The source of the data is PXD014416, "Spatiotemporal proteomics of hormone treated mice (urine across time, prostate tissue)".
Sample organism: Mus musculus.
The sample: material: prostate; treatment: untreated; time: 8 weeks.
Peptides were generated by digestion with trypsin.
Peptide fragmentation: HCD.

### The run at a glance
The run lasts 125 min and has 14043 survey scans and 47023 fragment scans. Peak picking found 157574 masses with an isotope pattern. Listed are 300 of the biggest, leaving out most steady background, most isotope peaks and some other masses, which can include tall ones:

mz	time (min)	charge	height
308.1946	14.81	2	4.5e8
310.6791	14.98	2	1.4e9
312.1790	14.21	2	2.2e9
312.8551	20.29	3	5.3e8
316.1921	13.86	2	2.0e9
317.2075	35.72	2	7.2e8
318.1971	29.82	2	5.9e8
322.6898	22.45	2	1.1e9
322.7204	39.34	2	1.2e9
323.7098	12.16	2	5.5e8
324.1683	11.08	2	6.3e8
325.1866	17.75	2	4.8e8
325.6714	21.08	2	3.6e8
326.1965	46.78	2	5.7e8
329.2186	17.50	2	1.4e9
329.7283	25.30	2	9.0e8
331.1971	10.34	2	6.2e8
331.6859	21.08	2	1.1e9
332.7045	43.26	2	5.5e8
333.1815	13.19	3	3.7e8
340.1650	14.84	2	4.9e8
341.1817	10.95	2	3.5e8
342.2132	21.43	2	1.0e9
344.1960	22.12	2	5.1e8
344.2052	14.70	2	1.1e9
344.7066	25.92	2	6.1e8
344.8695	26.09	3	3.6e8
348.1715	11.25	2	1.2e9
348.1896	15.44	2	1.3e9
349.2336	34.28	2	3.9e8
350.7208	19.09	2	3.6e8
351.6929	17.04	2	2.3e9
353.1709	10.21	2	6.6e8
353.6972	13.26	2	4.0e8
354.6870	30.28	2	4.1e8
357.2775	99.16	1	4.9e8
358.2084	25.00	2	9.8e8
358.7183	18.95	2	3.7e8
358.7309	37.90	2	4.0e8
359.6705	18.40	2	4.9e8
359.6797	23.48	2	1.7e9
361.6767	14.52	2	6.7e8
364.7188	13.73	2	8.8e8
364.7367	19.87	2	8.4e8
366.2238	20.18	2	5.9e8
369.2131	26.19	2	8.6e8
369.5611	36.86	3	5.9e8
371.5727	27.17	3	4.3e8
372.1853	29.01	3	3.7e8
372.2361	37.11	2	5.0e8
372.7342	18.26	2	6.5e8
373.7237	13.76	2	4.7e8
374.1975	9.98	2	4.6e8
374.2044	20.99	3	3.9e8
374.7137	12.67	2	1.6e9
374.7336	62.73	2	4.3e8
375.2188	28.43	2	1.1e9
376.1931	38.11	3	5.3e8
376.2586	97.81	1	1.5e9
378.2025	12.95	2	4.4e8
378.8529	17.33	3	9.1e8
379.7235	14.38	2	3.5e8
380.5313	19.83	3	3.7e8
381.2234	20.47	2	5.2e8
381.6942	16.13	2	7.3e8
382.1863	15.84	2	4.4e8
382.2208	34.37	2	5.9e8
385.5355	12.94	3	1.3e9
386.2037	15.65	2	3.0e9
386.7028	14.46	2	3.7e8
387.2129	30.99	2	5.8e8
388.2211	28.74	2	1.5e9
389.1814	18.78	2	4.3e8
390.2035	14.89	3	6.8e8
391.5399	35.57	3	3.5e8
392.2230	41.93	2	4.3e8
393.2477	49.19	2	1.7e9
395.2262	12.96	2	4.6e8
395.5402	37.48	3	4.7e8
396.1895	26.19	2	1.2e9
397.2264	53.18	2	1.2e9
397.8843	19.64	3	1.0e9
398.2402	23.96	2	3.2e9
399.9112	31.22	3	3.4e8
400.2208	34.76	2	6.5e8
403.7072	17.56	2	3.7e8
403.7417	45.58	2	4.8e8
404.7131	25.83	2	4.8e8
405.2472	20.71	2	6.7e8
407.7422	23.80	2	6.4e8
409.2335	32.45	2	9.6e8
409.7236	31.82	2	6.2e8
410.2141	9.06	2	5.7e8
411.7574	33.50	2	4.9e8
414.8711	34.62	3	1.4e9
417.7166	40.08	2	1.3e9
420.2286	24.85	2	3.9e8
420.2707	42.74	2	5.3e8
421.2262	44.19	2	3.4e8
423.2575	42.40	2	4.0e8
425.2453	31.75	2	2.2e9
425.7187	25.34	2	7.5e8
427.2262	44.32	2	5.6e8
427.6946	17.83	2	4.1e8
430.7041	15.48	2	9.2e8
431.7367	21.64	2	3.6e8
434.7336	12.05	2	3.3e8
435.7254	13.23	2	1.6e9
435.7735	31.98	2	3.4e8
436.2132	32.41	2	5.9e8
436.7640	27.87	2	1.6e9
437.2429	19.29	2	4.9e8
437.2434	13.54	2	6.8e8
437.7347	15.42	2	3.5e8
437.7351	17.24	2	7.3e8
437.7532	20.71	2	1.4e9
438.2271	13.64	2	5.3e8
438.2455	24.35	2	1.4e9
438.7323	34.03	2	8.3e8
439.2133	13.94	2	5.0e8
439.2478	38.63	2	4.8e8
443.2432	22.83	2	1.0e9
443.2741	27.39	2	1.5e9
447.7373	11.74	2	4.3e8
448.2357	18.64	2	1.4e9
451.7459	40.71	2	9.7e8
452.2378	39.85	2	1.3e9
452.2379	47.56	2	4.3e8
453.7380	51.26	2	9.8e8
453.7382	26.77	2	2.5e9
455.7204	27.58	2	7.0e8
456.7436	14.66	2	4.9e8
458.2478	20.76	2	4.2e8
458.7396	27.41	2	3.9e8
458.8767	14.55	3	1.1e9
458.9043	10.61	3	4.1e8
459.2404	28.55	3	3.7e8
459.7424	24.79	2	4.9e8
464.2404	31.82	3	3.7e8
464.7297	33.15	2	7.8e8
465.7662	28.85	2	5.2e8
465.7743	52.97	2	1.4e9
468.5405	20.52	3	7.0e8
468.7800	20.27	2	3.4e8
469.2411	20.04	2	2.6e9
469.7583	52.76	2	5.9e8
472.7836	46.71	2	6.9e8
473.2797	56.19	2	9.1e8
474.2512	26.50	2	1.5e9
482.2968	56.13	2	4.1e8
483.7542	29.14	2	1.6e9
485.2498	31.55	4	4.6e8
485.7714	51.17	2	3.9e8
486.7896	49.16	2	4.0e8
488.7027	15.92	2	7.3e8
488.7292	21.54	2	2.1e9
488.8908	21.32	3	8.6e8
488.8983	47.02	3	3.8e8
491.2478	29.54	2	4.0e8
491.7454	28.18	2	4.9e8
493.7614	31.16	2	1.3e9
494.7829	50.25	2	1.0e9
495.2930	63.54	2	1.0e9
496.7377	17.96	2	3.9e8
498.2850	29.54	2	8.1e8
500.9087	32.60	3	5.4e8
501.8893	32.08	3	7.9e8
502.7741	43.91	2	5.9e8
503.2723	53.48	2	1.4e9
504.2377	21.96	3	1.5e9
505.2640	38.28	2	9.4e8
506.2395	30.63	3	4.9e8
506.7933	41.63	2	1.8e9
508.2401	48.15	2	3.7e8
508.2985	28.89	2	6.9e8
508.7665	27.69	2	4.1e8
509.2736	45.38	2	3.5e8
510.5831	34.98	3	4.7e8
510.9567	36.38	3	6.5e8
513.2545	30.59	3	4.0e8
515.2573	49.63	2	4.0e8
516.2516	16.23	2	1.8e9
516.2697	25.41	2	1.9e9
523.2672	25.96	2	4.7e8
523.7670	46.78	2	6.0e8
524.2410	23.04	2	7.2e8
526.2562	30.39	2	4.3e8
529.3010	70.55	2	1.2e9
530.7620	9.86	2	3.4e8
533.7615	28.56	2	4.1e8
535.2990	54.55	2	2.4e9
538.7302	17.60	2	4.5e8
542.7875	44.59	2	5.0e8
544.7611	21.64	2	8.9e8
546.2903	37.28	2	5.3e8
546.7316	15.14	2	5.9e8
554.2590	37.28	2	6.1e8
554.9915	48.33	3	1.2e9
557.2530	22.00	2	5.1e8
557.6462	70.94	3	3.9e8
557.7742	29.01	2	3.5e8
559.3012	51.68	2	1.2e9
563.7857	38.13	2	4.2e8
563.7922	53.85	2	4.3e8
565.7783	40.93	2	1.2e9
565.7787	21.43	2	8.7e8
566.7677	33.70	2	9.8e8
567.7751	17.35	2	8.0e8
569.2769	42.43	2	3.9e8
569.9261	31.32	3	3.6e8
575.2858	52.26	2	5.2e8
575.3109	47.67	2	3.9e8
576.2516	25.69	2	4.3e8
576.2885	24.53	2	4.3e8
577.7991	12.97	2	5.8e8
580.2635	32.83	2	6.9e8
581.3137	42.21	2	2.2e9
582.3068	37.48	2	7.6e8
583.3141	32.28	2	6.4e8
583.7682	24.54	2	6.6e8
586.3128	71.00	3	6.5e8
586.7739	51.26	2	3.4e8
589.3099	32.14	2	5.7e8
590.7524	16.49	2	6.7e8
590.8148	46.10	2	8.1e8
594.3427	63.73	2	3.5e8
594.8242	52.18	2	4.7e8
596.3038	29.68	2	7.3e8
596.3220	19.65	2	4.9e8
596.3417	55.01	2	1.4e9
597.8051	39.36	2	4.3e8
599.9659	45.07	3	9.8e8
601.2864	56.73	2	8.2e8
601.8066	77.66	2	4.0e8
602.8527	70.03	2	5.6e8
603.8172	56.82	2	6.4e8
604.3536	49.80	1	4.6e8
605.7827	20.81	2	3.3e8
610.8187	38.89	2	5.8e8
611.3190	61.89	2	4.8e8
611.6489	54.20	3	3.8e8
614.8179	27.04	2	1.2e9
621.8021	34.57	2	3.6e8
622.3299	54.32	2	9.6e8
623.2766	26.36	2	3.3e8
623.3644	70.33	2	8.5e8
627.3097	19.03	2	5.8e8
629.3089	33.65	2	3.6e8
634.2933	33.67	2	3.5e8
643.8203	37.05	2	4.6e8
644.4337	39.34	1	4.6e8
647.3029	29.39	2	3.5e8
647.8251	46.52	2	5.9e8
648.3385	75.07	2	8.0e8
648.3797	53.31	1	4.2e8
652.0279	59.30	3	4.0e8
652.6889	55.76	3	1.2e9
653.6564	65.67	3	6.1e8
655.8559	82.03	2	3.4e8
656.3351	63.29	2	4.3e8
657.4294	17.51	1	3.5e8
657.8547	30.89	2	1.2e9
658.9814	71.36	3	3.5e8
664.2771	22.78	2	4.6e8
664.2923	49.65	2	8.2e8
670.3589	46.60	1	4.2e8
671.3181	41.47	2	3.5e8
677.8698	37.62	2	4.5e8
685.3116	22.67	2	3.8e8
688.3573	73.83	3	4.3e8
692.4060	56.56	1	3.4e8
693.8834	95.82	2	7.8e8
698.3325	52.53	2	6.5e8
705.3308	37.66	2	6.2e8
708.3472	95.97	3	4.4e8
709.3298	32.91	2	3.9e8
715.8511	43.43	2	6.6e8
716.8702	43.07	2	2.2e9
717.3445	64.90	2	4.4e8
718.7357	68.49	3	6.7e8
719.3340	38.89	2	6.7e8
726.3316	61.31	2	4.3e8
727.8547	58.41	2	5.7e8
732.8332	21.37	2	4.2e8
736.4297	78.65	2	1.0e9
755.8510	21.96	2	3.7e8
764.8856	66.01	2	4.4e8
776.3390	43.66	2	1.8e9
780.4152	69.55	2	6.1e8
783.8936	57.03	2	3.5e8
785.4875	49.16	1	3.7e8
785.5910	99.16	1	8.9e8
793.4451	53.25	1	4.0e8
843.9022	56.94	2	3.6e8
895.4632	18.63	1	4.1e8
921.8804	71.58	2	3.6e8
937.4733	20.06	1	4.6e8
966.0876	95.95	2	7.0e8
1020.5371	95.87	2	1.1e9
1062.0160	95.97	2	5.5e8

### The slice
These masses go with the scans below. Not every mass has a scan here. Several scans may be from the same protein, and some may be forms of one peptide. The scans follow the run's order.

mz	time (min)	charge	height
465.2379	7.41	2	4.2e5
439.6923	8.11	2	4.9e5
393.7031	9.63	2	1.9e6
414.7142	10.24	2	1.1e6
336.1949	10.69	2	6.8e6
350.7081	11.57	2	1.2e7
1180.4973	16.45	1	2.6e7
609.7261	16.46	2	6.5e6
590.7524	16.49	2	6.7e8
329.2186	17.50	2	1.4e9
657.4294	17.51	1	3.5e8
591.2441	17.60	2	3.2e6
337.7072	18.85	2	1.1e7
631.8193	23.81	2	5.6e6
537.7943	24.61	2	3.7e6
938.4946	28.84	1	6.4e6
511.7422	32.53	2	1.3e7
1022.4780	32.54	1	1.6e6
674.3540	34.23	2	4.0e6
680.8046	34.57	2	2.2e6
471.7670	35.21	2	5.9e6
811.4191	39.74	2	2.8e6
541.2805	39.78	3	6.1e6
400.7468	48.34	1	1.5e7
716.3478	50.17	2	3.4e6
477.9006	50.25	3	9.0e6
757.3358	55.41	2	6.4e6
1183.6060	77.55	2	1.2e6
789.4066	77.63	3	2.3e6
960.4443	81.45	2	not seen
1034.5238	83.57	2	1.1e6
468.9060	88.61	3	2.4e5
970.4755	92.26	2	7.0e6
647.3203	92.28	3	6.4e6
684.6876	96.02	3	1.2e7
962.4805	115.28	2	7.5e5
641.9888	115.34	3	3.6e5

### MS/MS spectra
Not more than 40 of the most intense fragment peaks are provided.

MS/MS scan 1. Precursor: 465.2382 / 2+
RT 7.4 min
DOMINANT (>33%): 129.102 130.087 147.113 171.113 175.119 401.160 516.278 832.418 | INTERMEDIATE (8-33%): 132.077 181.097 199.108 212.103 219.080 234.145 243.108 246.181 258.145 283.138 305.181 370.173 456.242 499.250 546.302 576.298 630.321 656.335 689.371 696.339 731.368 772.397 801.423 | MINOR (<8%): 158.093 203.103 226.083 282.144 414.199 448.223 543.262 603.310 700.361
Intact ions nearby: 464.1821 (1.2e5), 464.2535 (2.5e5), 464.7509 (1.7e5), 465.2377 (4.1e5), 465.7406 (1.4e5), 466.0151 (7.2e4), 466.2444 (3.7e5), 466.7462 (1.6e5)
Peptide call: PTTNPNASK [almost certain, 99%]
Source protein: Cysteine and glycine-rich protein 1 (Csrp1, P97315)
Ions assigned: 147.113 y1, 234.145 y2, 305.181 y3, 516.278 y5, 630.321 y6, 731.368 y7, 832.418 y8, 199.108 b2, 414.199 b4, 696.339 b7, 129.102 y1-H2O, 130.087 y1-NH3, 499.250 y5-NH3, 181.097 b2-H2O, 282.144 b3-H2O, 171.113 a2, 203.103 int(TT), 212.103 int(NP), 283.138 int(PNA), 370.173 int(PNAS)

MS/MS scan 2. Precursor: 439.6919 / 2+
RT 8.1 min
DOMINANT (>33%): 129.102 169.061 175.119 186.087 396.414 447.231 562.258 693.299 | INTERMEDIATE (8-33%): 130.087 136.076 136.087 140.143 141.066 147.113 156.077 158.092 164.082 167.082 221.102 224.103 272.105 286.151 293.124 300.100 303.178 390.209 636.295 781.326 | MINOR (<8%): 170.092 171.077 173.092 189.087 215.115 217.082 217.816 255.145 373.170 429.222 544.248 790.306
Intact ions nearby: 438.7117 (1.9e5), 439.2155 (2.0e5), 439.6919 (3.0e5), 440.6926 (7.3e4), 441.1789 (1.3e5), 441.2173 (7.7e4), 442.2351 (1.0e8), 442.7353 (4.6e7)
Peptide call: ANMDGSQR [almost certain, 99%]
Source protein: Pro-epidermal growth factor (Egf, P01132)
Ions assigned: 175.119 y1, 303.178 y2, 390.209 y3, 447.231 y4, 562.258 y5, 693.299 y6, 186.087 b2, 286.151 y2-NH3, 429.222 y4-H2O, 215.115 y4-H2O²⁺, 544.248 y5-H2O, 169.061 b2-NH3, 300.100 b3-NH3, 158.092 a2

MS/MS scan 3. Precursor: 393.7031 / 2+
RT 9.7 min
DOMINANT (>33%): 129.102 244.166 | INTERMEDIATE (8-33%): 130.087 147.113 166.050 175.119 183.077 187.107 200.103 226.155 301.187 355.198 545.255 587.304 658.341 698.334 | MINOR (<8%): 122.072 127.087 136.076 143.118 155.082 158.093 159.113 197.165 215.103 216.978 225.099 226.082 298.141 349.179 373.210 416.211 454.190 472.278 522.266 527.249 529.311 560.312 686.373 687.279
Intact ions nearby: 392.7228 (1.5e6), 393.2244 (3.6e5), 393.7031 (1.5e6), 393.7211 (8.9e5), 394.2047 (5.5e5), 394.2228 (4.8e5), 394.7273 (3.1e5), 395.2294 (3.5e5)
Peptide call: AQDVEPK [almost certain, 99%]
Source protein: Tensin-1 (Tns1, E9Q0S6)
Ions assigned: 147.113 y1, 244.166 y2, 373.210 y3, 472.278 y4, 587.304 y5, 200.103 b2, 129.102 y1-H2O, 130.087 y1-NH3, 226.155 y2-H2O, 355.198 y3-H2O, 698.334 y6-NH3, 349.179 y6-H2O²⁺, 183.077 b2-NH3, 187.107 int(DV-CO), 215.103 int(DV)

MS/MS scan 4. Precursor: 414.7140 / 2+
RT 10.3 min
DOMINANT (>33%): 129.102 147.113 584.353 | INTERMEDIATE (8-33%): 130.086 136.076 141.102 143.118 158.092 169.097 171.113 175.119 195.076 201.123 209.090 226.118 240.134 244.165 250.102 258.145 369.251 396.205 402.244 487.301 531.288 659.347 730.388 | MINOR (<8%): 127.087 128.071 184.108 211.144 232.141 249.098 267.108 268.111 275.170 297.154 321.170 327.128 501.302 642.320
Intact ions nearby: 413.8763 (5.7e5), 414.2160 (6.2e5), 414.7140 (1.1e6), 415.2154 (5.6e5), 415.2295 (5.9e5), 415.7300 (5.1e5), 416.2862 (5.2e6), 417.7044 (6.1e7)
Peptide call: NPNDLQK [highly likely, 85%]; none of these [less likely, 15%]
Source protein: Transport and Golgi organization protein 1 homolog (Mia3, Q8BI84)
Ions assigned: 147.113 y1, 275.170 y2, 129.102 y1-H2O, 130.086 y1-NH3, 258.145 y2-NH3, 195.076 b2-NH3, 184.108 a2

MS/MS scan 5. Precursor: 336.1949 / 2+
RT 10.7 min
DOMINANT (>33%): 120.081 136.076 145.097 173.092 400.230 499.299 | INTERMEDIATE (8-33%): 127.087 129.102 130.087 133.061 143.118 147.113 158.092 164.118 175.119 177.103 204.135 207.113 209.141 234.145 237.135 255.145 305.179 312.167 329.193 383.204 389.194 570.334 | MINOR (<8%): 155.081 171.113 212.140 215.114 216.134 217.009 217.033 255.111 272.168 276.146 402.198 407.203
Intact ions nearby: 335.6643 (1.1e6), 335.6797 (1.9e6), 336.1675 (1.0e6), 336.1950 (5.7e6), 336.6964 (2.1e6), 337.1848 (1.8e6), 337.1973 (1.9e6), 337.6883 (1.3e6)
Peptide call: TAVAGPR [almost certain, 99%]
Source protein: Tensin-1 (Tns1, E9Q0S6)
Ions assigned: 175.119 y1, 272.168 y2, 329.193 y3, 400.230 y4, 499.299 y5, 570.334 y6, 173.092 b2, 158.092 y1-NH3, 255.145 y2-NH3, 312.167 y3-NH3, 383.204 y4-NH3, 155.081 b2-H2O, 145.097 a2, 143.118 int(AV-CO), 171.113 int(AV)

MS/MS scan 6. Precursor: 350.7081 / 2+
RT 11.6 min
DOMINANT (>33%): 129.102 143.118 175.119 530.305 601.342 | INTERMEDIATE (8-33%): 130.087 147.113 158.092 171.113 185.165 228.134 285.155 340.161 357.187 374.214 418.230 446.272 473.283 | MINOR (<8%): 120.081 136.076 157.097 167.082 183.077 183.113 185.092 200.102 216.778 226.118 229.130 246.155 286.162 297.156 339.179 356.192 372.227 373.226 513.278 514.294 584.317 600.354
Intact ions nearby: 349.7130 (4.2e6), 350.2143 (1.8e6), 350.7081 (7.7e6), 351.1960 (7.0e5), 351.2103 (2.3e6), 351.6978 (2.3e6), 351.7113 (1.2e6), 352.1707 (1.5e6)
Peptide call: VAGVQAR [almost certain, 99%]
Source protein: Tensin-1 (Tns1, E9Q0S6)
Ions assigned: 175.119 y1, 246.155 y2, 374.214 y3, 473.283 y4, 530.305 y5, 601.342 y6, 171.113 b2, 228.134 b3, 158.092 y1-NH3, 229.130 y2-NH3, 357.187 y3-NH3, 513.278 y5-NH3, 584.317 y6-NH3, 143.118 a2, 129.102 int(GV-CO), 157.097 int(GV), 200.102 int(QA), 285.155 int(GVQ), 356.192 int(AGVQ)

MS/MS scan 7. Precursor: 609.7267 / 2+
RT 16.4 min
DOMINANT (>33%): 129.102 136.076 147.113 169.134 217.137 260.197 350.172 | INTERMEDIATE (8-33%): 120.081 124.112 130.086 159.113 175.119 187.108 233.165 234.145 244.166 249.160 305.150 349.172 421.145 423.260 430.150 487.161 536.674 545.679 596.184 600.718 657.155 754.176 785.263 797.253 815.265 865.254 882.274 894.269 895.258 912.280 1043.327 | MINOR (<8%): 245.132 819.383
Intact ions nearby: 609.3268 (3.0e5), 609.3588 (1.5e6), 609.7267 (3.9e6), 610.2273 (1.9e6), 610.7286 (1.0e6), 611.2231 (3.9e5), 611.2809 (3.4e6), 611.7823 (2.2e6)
Peptide call: IMDTDNC(+57.02)PSK, carrying a calcium ion in place of two protons (+37.947 Da) at an undetermined site [about even, 40%]; none of these [about even, 60%]
Source protein: Probasin (Pbsn, O08976), if the peptide is right
Ions assigned: 147.113 y1, 234.145 y2, 430.150 y7²⁺, 245.132 b2, 129.102 y1-H2O, 130.086 y1-NH3, 421.145 y7-H2O²⁺, 217.137 a2, 600.718 precursor-H2O²⁺

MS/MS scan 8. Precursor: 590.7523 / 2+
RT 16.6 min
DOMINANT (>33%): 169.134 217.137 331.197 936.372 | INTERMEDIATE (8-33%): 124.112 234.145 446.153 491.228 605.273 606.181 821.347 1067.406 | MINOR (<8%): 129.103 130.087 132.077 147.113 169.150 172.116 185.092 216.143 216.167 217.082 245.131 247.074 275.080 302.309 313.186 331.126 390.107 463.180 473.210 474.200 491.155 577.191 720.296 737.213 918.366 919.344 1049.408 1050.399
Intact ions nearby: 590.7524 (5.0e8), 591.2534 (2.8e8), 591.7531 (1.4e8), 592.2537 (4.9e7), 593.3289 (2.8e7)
Peptide call: IMDTDNC(+57.02)PSK [almost certain, 99%]
Source protein: Probasin (Pbsn, O08976)
Ions assigned: 147.113 y1, 234.145 y2, 331.197 y3, 491.228 y4, 605.273 y5, 720.296 y6, 821.347 y7, 936.372 y8, 1067.406 y9, 245.131 b2, 129.103 y1-H2O, 130.087 y1-NH3, 313.186 y3-H2O, 474.200 y4-NH3, 918.366 y8-H2O, 919.344 y8-NH3, 1049.408 y9-H2O, 217.137 a2, 185.092 int(PS), 217.082 int(DT), 247.074 int(MD), 275.080 int(NC(+57.02)), 331.126 int(TDN), 390.107 int(DNC(+57.02)), 446.153 int(DTDN), 491.155 int(TDNC(+57.02))

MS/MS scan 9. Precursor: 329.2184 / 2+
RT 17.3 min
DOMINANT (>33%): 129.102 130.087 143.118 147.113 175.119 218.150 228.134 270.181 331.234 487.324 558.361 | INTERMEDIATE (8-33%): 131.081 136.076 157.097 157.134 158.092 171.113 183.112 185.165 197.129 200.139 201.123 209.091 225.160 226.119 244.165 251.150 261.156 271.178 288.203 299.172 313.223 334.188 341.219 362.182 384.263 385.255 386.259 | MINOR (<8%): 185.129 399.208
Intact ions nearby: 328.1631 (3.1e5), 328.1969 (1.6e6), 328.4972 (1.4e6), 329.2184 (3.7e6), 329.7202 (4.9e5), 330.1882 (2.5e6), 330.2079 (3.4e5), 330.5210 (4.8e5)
Peptide call: VAGVLAK [almost certain, 99%]
Source protein: Probasin (Pbsn, O08976)
Ions assigned: 147.113 y1, 218.150 y2, 331.234 y3, 487.324 y5, 244.165 y5²⁺, 558.361 y6, 171.113 b2, 228.134 b3, 129.102 y1-H2O, 130.087 y1-NH3, 201.123 y2-NH3, 313.223 y3-H2O, 143.118 a2, 200.139 a3, 157.097 int(GV), 157.134 int(LA-CO), 185.129 int(LA), 270.181 int(GVL), 341.219 int(AGVL)

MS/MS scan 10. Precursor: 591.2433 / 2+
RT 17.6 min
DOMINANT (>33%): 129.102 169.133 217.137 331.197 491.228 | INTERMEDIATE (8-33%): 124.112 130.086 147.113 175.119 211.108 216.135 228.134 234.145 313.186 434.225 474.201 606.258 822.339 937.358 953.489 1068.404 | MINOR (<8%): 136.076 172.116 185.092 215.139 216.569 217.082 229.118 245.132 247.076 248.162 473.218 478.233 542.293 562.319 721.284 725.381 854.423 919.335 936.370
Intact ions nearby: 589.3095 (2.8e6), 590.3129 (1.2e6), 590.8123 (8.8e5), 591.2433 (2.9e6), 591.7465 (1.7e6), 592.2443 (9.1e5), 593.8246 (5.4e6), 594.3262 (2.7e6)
Against scan 8, this peptide measures about 0.98 Da heavier. Recurring here: that scan's b2, y1, y2, y3 and y4. Shifted by that mass: that scan's y5 to 606.258, y6 to 721.284, y7 to 822.339, y8 to 937.358, y9 to 1068.404.
Peptide call: IMDTDN(+0.98)C(+57.02)PSK [almost certain, 99%]
Source protein: Probasin (Pbsn, O08976)
Ions assigned: 147.113 y1, 234.145 y2, 331.197 y3, 491.228 y4, 606.258 y5, 721.284 y6, 822.339 y7, 937.358 y8, 1068.404 y9, 245.132 b2, 129.102 y1-H2O, 130.086 y1-NH3, 216.135 y2-H2O, 313.186 y3-H2O, 473.218 y4-H2O, 474.201 y4-NH3, 217.137 a2, 185.092 int(PS), 217.082 int(DT), 247.076 int(MD)

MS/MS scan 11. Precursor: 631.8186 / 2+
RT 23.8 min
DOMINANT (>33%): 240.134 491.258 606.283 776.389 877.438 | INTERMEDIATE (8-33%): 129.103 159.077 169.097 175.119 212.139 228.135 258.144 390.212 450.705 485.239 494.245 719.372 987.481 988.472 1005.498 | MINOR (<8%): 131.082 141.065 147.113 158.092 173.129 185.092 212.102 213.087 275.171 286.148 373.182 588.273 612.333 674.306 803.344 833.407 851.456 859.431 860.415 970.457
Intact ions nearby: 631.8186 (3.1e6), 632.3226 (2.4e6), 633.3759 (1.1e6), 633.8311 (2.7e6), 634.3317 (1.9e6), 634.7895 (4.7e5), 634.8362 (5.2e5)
Peptide call: GTVQTGLDTSQR [almost certain, 99%]
Source protein: Perilipin-4 (Plin4, O88492)
Ions assigned: 175.119 y1, 390.212 y3, 491.258 y4, 606.283 y5, 719.372 y6, 776.389 y7, 877.438 y8, 1005.498 y9, 159.077 b2, 258.144 b3, 158.092 y1-NH3, 286.148 y2-NH3, 373.182 y3-NH3, 588.273 y5-H2O, 859.431 y8-H2O, 860.415 y8-NH3, 987.481 y9-H2O, 988.472 y9-NH3, 494.245 y9-H2O²⁺, 141.065 b2-H2O, 240.134 b3-H2O, 131.082 a2, 228.135 int(VQ)

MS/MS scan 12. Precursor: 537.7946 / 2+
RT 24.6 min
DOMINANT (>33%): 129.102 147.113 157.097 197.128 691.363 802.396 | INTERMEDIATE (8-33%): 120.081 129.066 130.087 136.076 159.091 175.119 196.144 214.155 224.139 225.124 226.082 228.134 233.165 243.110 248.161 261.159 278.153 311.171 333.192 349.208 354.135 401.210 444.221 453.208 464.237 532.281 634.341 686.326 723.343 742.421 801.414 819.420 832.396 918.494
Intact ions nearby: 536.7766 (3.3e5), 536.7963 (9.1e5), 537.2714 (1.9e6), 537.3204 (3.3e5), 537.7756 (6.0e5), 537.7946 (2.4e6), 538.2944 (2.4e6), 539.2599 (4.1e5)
Peptide call: GVVQGGLDTTK [almost certain, 99%]
Source protein: Perilipin-4 (Plin4, O88492)
Ions assigned: 147.113 y1, 248.161 y2, 349.208 y3, 464.237 y4, 634.341 y6, 691.363 y7, 819.420 y8, 918.494 y9, 157.097 b2, 130.087 y1-NH3, 801.414 y8-H2O, 802.396 y8-NH3, 401.210 y8-H2O²⁺, 129.102 a2, 228.134 int(VQ), 243.110 int(QGG)

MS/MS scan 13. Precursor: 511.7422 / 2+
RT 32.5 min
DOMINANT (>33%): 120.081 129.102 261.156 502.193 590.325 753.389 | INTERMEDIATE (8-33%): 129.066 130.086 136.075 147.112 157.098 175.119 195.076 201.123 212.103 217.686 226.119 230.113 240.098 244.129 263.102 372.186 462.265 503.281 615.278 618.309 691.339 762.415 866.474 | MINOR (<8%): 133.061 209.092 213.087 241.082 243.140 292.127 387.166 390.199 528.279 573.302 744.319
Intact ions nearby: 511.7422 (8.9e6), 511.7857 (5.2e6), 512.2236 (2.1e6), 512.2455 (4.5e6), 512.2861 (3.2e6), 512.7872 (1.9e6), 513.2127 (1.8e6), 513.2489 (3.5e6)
Peptide call: QEFDLENK [almost certain, 99%]
Source protein: Phosphoglucomutase-like protein 5 (Pgm5, Q8BZF8)
Ions assigned: 147.112 y1, 261.156 y2, 390.199 y3, 503.281 y4, 618.309 y5, 129.102 y1-H2O, 130.086 y1-NH3, 244.129 y2-NH3, 372.186 y3-H2O, 243.140 y4-H2O²⁺, 240.098 b2-H2O, 241.082 b2-NH3, 387.166 b3-H2O, 502.193 b4-H2O, 615.278 b5-H2O, 744.319 b6-H2O, 230.113 a2, 263.102 int(FD), 120.081 imm(F)
Likely interfering peptide: GVLYQTVSR (2+), giving 157.098 b2, 175.119 y1, 462.265 y4, 590.325 y5, 753.389 y6, 866.474 y7

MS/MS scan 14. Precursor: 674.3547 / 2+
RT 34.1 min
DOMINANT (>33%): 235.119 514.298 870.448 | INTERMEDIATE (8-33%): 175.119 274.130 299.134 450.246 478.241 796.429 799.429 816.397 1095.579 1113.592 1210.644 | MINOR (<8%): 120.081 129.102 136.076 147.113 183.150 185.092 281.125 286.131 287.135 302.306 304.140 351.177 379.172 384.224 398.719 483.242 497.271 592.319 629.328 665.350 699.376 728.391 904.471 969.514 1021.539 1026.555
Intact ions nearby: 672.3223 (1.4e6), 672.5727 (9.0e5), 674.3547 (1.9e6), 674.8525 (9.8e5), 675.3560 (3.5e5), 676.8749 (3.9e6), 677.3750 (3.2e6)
Peptide call: HPSNIAVDPIER [almost certain, 99%]
Source protein: Pro-epidermal growth factor (Egf, P01132)
Ions assigned: 175.119 y1, 514.298 y4, 629.328 y5, 728.391 y6, 799.429 y7, 1026.555 y9, 1113.592 y10, 1210.644 y11, 235.119 b2, 287.135 y2-NH3, 497.271 y4-NH3, 1095.579 y10-H2O, 304.140 b3-H2O, 816.397 b8-H2O, 665.350 precursor-H2O²⁺, 185.092 int(PS), 281.125 int(PSN-H2O), 299.134 int(PSN)

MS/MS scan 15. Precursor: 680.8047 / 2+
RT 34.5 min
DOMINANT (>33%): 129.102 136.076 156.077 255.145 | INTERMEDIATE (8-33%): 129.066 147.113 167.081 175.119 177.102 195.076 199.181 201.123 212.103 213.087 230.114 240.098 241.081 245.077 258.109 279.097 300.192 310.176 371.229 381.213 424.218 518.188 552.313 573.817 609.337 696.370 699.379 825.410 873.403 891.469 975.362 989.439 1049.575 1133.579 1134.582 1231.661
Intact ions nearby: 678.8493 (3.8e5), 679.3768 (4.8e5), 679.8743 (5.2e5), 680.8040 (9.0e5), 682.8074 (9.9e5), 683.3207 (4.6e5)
Peptide call: QEYDESGPSIVH [almost certain, 99%]
Source protein: Actin, cytoplasmic 1 (Actb, P60710) (or a close relative)
Ions assigned: 156.077 y1, 255.145 y2, 552.313 y5, 609.337 y6, 696.370 y7, 825.410 y8, 258.109 b2, 240.098 b2-H2O, 241.081 b2-NH3, 518.188 b4-H2O, 975.362 b9-H2O, 230.114 a2, 201.123 int(SI), 245.077 int(DE), 279.097 int(YD), 300.192 int(SIV), 136.076 imm(Y)

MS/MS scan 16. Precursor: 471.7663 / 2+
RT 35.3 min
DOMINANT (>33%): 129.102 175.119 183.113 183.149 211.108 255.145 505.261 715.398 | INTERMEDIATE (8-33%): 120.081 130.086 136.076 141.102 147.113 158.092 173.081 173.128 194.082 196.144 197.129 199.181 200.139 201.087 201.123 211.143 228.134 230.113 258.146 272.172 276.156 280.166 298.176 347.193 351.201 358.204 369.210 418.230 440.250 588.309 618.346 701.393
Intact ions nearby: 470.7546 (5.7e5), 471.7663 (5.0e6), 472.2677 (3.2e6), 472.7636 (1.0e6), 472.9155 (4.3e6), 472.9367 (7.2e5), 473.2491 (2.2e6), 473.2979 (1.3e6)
Peptide call: LNPLSAAEK [almost certain, 99%]
Source protein: Transport and Golgi organization protein 1 homolog (Mia3, Q8BI84)
Ions assigned: 147.113 y1, 276.156 y2, 347.193 y3, 418.230 y4, 505.261 y5, 618.346 y6, 715.398 y7, 358.204 y7²⁺, 228.134 b2, 129.102 y1-H2O, 130.086 y1-NH3, 258.146 y2-H2O, 211.108 b2-NH3, 200.139 a2, 230.113 int(SAA), 280.166 int(PLS-H2O), 298.176 int(PLS), 440.250 int(PLSAA)

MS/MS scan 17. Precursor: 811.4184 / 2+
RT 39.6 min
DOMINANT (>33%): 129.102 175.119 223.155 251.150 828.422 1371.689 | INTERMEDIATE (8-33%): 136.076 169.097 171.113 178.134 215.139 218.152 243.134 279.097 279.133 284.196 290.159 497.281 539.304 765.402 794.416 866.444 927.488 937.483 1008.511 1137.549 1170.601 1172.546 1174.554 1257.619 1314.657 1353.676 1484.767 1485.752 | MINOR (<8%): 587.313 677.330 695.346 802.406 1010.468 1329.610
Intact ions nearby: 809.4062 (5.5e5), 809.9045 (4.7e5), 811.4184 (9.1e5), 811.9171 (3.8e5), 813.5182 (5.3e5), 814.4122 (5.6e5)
Peptide call: HLGGSGSVVPGSPSLDR [almost certain, 99%]
Source protein: Tensin-1 (Tns1, E9Q0S6)
Ions assigned: 175.119 y1, 587.313 y5, 828.422 y8, 927.488 y9, 1170.601 y12, 1314.657 y14, 1371.689 y15, 1484.767 y16, 251.150 b2, 695.346 b8, 794.416 b9, 1353.676 y15-H2O, 290.159 b3-H2O, 677.330 b8-H2O, 223.155 a2, 802.406 precursor-H2O²⁺, 171.113 int(LG)

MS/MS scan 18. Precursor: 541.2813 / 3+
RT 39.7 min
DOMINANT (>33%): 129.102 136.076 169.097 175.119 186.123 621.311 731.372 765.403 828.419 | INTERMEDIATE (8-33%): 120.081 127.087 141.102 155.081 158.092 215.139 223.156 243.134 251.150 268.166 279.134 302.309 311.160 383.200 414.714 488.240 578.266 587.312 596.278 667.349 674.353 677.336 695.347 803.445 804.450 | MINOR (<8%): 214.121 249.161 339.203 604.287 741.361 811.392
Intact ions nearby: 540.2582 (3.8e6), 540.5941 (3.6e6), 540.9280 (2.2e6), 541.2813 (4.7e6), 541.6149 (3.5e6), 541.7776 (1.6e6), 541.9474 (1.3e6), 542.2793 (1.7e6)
Same neutral mass as scan 17, in a different charge state and at about the same time. Shared peaks include that scan's b2, b8, y1, y5 and y8.
Peptide call: HLGGSGSVVPGSPSLDR [almost certain, 99%]
Source protein: Tensin-1 (Tns1, E9Q0S6)
Ions assigned: 175.119 y1, 587.312 y5, 674.353 y6, 731.372 y7, 828.419 y8, 414.714 y8²⁺, 251.150 b2, 596.278 b7, 695.347 b8, 158.092 y1-NH3, 811.392 y8-NH3, 578.266 b7-H2O, 677.336 b8-H2O, 223.156 a2, 667.349 a8, 127.087 int(PG-CO), 155.081 int(PG)

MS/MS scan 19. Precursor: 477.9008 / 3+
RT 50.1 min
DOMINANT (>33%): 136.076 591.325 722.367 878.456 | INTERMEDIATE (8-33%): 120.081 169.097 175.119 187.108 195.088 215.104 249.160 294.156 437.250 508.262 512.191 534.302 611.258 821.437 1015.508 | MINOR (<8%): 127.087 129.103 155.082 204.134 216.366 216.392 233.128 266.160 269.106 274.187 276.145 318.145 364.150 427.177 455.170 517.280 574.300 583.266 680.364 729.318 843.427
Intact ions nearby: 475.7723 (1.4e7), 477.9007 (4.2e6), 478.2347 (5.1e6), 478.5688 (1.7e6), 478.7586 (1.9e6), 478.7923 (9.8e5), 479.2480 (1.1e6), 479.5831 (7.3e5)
Peptide call: VDAMHGVMGPYVR [almost certain, 99%]
Source protein: Phosphoglucomutase-like protein 5 (Pgm5, Q8BZF8)
Ions assigned: 175.119 y1, 274.187 y2, 437.250 y3, 534.302 y4, 591.325 y5, 722.367 y6, 821.437 y7, 878.456 y8, 1015.508 y9, 508.262 y9²⁺, 215.104 b2, 611.258 b6, 517.280 y4-NH3, 574.300 y5-NH3, 187.108 a2, 583.266 a6, 127.087 int(GP-CO), 155.082 int(GP), 195.088 int(HG), 269.106 int(MH), 294.156 int(HGV), 318.145 int(GPY), 455.170 int(DAMH), 136.076 imm(Y)

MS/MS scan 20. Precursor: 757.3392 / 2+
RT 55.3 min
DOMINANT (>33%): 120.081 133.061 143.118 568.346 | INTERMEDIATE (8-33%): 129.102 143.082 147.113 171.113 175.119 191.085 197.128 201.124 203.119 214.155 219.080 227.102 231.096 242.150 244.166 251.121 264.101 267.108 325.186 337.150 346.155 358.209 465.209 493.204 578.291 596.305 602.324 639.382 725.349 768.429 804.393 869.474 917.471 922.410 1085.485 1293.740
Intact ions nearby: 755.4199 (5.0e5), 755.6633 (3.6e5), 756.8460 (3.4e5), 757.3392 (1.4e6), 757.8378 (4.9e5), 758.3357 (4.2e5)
Peptide call: QLNKEEMTEFMN [about even, 55%]; none of these [about even, 45%]
Source protein: Probasin (Pbsn, O08976), if the peptide is right
Ions assigned: 133.061 y1, 264.101 y2, 242.150 b2, 596.305 b5-NH3, 725.349 b6-NH3, 1085.485 b9-H2O, 214.155 a2, 120.081 imm(F)

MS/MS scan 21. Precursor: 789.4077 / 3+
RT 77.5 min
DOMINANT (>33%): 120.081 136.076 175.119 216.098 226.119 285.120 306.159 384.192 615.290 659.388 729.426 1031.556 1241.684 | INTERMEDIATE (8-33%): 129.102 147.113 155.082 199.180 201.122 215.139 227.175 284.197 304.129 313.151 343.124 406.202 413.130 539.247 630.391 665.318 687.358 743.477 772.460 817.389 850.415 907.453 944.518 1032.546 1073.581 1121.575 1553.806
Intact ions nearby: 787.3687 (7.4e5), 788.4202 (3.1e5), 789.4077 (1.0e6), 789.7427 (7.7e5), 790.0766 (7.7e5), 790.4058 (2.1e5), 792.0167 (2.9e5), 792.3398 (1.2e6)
Peptide call: SQSVPGAWPGASPLSSQPLLGSSR [highly likely, 90%]
Source protein: Tensin-1 (Tns1, E9Q0S6)
Ions assigned: 175.119 y1, 406.202 y4, 729.426 y7, 944.518 y9, 1031.556 y10, 1241.684 y12, 1032.546 y21²⁺, 216.098 b2, 285.120 b3-H2O, 384.192 b4-H2O, 539.247 b6-NH3, 226.119 int(PGA), 284.197 int(LLG), 313.151 int(SQP)

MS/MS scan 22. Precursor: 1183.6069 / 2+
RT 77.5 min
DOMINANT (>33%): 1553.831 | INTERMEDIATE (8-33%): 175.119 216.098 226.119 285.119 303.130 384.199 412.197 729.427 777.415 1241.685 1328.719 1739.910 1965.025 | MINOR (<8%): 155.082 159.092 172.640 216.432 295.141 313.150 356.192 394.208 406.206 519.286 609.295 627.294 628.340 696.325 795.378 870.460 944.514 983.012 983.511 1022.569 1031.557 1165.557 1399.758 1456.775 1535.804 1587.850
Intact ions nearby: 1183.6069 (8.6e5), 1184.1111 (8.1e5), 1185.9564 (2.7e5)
Same neutral mass as scan 21, at another charge and at about the same time. Recurring here: that scan's b2, y1, y4, y7, y9, y10 and y12.
Peptide call: SQSVPGAWPGASPLSSQPLLGSSR [almost certain, 99%]
Source protein: Tensin-1 (Tns1, E9Q0S6)
Ions assigned: 175.119 y1, 406.206 y4, 519.286 y5, 729.427 y7, 944.514 y9, 1031.557 y10, 1241.685 y12, 1328.719 y13, 1399.758 y14, 1456.775 y15, 1553.831 y16, 777.415 y16²⁺, 1739.910 y17, 870.460 y17²⁺, 1965.025 y20, 983.012 y20²⁺, 216.098 b2, 303.130 b3, 285.119 b3-H2O, 609.295 b7-H2O, 795.378 b8-H2O, 155.082 int(PG), 226.119 int(QP), 295.141 int(SQP-H2O), 313.150 int(SQP), 412.197 int(PGAW), 159.092 imm(W), 983.511 y20²⁺ iso1

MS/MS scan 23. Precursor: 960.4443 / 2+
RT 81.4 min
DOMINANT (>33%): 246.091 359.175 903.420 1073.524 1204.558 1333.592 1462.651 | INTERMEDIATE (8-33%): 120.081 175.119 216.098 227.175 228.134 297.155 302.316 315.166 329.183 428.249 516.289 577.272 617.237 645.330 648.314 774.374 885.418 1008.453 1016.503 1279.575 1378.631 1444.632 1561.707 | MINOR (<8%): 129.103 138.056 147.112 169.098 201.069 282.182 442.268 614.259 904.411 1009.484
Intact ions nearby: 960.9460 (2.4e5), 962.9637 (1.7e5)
Peptide call: MNLVEEMGIEEENVQR [almost certain, 99%]
Source protein: Probasin (Pbsn, O08976)
Ions assigned: 175.119 y1, 516.289 y4, 645.330 y5, 774.374 y6, 903.420 y7, 1016.503 y8, 1073.524 y9, 1204.558 y10, 1333.592 y11, 1462.651 y12, 1561.707 y13, 246.091 b2, 359.175 b3, 885.418 y7-H2O, 1444.632 y12-H2O, 228.134 int(NL)

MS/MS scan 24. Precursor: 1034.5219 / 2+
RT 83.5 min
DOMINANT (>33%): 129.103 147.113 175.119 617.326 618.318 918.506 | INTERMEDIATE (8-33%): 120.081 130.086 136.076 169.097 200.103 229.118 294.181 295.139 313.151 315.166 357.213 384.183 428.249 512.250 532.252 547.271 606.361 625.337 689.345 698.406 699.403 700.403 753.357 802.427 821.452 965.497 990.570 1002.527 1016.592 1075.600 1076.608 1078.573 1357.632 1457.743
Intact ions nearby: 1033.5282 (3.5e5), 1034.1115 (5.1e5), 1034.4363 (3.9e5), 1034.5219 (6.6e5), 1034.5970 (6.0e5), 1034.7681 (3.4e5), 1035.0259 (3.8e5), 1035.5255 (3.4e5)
Peptide call: KIDGPWQTIYLAASTM(+15.99)EK [about even, 60%]; none of these [about even, 40%]
Source protein: Probasin (Pbsn, O08976), if the peptide is right
Ions assigned: 147.113 y1, 753.357 y7, 357.213 b3, 129.103 y1-H2O, 130.086 y1-NH3, 547.271 y5-CH4SO, 689.345 y7-CH4SO, 802.427 y8-CH4SO, 965.497 y9-CH4SO, 1078.573 y10-CH4SO, 1002.527 precursor-CH4SO²⁺, 136.076 imm(Y)

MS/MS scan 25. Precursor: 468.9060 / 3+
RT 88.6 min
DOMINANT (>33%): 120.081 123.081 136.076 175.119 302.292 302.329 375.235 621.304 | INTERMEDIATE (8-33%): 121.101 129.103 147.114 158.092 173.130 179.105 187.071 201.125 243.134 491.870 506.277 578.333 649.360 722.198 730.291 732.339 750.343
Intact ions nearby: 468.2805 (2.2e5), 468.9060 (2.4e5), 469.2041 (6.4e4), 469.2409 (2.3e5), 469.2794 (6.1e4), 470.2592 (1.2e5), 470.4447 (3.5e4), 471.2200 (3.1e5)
Peptide call: ELEGLLEDMSIR [almost certain, 99%]
Source protein: Transport and Golgi organization protein 1 homolog (Mia3, Q8BI84)
Ions assigned: 175.119 y1, 375.235 y3, 506.277 y4, 621.304 y5, 750.343 y6, 243.134 b2, 158.092 y1-NH3, 732.339 y6-H2O

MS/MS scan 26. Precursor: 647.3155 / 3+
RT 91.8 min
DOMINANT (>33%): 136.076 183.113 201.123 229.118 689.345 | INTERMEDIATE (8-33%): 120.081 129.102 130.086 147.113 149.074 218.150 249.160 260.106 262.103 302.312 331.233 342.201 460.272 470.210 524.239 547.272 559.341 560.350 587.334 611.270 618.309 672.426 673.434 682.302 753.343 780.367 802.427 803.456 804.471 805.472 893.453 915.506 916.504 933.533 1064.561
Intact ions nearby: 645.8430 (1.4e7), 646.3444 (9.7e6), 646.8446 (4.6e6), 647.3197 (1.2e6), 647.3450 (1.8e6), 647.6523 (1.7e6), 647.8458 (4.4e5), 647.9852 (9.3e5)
Peptide call: IDGPWQTIYLAASTM(+15.99)EK [highly likely, 90%]
Source protein: Probasin (Pbsn, O08976)
Ions assigned: 147.113 y1, 524.239 y4, 611.270 y5, 682.302 y6, 753.343 y7, 229.118 b2, 129.102 y1-H2O, 130.086 y1-NH3, 547.272 y5-CH4SO, 618.309 y6-CH4SO, 689.345 y7-CH4SO, 802.427 y8-CH4SO, 780.367 b7-H2O, 893.453 b8-H2O, 201.123 a2, 136.076 imm(Y)

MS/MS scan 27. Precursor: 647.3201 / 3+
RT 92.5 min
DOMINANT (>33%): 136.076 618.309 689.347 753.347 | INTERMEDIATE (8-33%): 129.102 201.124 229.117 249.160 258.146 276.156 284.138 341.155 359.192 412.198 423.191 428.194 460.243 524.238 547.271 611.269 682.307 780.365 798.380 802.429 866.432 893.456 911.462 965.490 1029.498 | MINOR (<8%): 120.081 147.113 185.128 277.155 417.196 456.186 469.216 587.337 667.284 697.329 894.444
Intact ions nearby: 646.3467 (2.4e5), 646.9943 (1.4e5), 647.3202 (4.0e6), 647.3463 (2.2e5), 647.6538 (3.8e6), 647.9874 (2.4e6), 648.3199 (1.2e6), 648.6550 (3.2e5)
The same precursor as scan 26. The peaks in common include scan 26's b2, y1, y4, y5, y6 and y7.
Peptide call: IDGPWQTIYLAASTM(+15.99)EK [almost certain, 99%]
Source protein: Probasin (Pbsn, O08976)
Ions assigned: 147.113 y1, 276.156 y2, 423.191 y3, 524.238 y4, 611.269 y5, 682.307 y6, 753.347 y7, 866.432 y8, 1029.498 y9, 229.117 b2, 697.329 b6, 798.380 b7, 911.462 b8, 129.102 y1-H2O, 359.192 y3-CH4SO, 460.243 y4-CH4SO, 547.271 y5-CH4SO, 618.309 y6-CH4SO, 689.347 y7-CH4SO, 802.429 y8-CH4SO, 965.490 y9-CH4SO, 780.365 b7-H2O, 893.456 b8-H2O, 894.444 b8-NH3, 201.124 a2, 258.146 a3, 185.128 int(LA), 249.160 int(IY-CO), 277.155 int(IY), 284.138 int(PW), 412.198 int(PWQ), 456.186 int(DGPW), 469.216 int(GPWQ), 136.076 imm(Y)

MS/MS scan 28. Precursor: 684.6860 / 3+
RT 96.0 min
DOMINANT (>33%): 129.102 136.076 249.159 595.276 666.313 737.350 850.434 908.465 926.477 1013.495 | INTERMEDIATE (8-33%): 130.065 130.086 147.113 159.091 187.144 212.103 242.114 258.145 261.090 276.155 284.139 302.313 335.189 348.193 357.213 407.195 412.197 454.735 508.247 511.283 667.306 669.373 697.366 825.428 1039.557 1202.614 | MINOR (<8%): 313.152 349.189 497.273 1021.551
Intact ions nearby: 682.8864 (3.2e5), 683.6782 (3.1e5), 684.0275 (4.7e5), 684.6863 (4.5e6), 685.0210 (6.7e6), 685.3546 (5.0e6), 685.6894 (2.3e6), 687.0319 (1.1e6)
Peptide call: KIDGPWQTIYLAASTMEK [almost certain, 99%]
Source protein: Probasin (Pbsn, O08976)
Ions assigned: 147.113 y1, 276.155 y2, 407.195 y3, 508.247 y4, 595.276 y5, 666.313 y6, 737.350 y7, 850.434 y8, 1013.495 y9, 357.213 b3, 511.283 b5, 697.366 b6, 349.189 b6²⁺, 825.428 b7, 926.477 b8, 1039.557 b9, 1202.614 b10, 129.102 y1-H2O, 130.086 y1-NH3, 258.145 y2-H2O, 908.465 b8-H2O, 454.735 b8-H2O²⁺, 1021.551 b9-H2O, 669.373 a6, 261.090 int(ME), 284.139 int(PW), 348.193 int(YLA), 412.197 int(PWQ), 136.076 imm(Y), 159.091 imm(W)

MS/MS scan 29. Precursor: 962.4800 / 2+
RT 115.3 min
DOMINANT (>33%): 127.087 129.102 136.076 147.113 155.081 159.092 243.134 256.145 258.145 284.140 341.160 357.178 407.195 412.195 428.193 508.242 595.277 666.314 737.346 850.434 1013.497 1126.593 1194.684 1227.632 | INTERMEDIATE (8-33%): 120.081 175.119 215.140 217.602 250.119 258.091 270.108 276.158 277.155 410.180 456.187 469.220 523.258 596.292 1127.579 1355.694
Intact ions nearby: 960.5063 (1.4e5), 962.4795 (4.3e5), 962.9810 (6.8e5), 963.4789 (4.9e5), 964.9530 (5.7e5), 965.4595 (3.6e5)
Against scan 26, this peptide measures about 15.98 Da lighter. The peaks in common include that scan's y1. Moved by the same mass: that scan's y5 to 595.277, y6 to 666.314.
Peptide call: IDGPWQTIYLAASTMEK [almost certain, 99%]
Source protein: Probasin (Pbsn, O08976)
Ions assigned: 147.113 y1, 276.158 y2, 407.195 y3, 508.242 y4, 595.277 y5, 666.314 y6, 737.346 y7, 850.434 y8, 1013.497 y9, 1126.593 y10, 1227.632 y11, 1355.694 y12, 129.102 y1-H2O, 258.145 a3, 127.087 int(GP-CO), 155.081 int(GP), 215.140 int(TI), 256.145 int(PW-CO), 270.108 int(DGP), 277.155 int(IY), 284.140 int(PW), 341.160 int(GPW), 456.187 int(DGPW), 469.220 int(GPWQ), 136.076 imm(Y), 159.092 imm(W)

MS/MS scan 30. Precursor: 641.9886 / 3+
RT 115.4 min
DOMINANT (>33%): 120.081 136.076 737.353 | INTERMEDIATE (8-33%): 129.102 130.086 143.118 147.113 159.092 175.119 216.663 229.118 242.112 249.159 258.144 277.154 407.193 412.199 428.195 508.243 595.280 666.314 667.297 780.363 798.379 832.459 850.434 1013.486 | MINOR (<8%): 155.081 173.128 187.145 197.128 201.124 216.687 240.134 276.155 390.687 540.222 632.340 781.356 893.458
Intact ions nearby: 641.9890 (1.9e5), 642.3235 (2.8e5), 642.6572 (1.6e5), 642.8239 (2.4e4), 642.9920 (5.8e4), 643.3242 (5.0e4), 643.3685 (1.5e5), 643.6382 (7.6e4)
The same neutral mass as scan 29, in a different charge state and at about the same time. The peaks in common include that scan's y2, y3, y4, y5, y6, y7, y8 and y9.
Peptide call: IDGPWQTIYLAASTMEK [almost certain, 99%]
Source protein: Probasin (Pbsn, O08976)
Ions assigned: 147.113 y1, 276.155 y2, 407.193 y3, 508.243 y4, 595.280 y5, 666.314 y6, 737.353 y7, 850.434 y8, 1013.486 y9, 229.118 b2, 798.379 b7, 129.102 y1-H2O, 130.086 y1-NH3, 780.363 b7-H2O, 781.356 b7-NH3, 893.458 b8-H2O, 201.124 a2, 258.144 a3, 155.081 int(GP), 249.159 int(IY-CO), 277.154 int(IY), 412.199 int(PWQ), 136.076 imm(Y), 159.092 imm(W)

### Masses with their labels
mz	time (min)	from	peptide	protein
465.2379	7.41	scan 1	PTTNPNASK	Csrp1
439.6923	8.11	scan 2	ANMDGSQR	Egf
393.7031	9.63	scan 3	AQDVEPK	Tns1
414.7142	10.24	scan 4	NPNDLQK	Mia3
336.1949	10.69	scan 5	TAVAGPR	Tns1
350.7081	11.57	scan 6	VAGVQAR	Tns1
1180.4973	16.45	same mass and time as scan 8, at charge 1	IMDTDNC(+57.02)PSK	Pbsn
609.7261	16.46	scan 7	IMDTDNC(+57.02)PSK plus a calcium ion in place of two protons (+37.947 Da), site not determined (only a guess)	Pbsn, if the peptide is right
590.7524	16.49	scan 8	IMDTDNC(+57.02)PSK	Pbsn
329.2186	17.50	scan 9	VAGVLAK	Pbsn
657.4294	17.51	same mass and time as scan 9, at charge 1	VAGVLAK	Pbsn
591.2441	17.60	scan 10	IMDTDN(+0.98)C(+57.02)PSK	Pbsn
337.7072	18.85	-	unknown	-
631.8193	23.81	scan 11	GTVQTGLDTSQR	Plin4
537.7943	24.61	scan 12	GVVQGGLDTTK	Plin4
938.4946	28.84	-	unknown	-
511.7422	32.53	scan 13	QEFDLENK	Pgm5
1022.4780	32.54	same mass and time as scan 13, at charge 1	QEFDLENK	Pgm5
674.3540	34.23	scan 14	HPSNIAVDPIER	Egf
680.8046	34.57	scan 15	QEYDESGPSIVH	Actb (or a close relative)
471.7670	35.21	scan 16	LNPLSAAEK	Mia3
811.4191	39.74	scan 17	HLGGSGSVVPGSPSLDR	Tns1
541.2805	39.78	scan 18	HLGGSGSVVPGSPSLDR	Tns1
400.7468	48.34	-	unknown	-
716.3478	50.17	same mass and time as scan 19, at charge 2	VDAMHGVMGPYVR	Pgm5
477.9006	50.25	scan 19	VDAMHGVMGPYVR	Pgm5
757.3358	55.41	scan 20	QLNKEEMTEFMN (uncertain)	Pbsn, if the peptide is right
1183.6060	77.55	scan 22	SQSVPGAWPGASPLSSQPLLGSSR	Tns1
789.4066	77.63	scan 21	SQSVPGAWPGASPLSSQPLLGSSR	Tns1
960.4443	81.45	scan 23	MNLVEEMGIEEENVQR	Pbsn
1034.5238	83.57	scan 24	KIDGPWQTIYLAASTM(+15.99)EK (uncertain)	Pbsn, if the peptide is right
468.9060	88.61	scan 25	ELEGLLEDMSIR	Mia3
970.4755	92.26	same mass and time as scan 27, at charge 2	IDGPWQTIYLAASTM(+15.99)EK	Pbsn
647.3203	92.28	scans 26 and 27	IDGPWQTIYLAASTM(+15.99)EK	Pbsn
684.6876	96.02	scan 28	KIDGPWQTIYLAASTMEK	Pbsn
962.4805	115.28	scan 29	IDGPWQTIYLAASTMEK	Pbsn
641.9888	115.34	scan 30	IDGPWQTIYLAASTMEK	Pbsn

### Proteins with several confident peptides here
- Scans 2 and 14: 2 peptides of Pro-epidermal growth factor (Egf, P01132). These scans cover residues 166-177 and 545-552 of its 1217 residues.
- Scans 3, 5, 6, 17, 18, 21 and 22: 5 peptides of Tensin-1 (Tns1, E9Q0S6). These scans cover residues 897-920, 1031-1037, 1187-1200 and 1457-1473 of its 1888 residues.
- Scans 4, 16 and 25: 3 peptides of Transport and Golgi organization protein 1 homolog (Mia3, Q8BI84). These scans cover residues 488-496, 828-834 and 928-939 of its 1930 residues.
- Scans 8, 9, 10, 23, 26, 27, 28, 29 and 30: 5 peptides of Probasin (Pbsn, O08976). These scans cover residues 25-42, 127-133 and 146-171 of its 174 residues. Scans 7, 20 and 24 may belong here too.
- Scans 11 and 12: 2 peptides of Perilipin-4 (Plin4, O88492). These scans cover residues 246-256 and 774-785 of its 1403 residues.
- Scans 13 and 19: 2 peptides of Phosphoglucomutase-like protein 5 (Pgm5, Q8BZF8). These scans cover residues 178-185 and 227-239 of its 567 residues.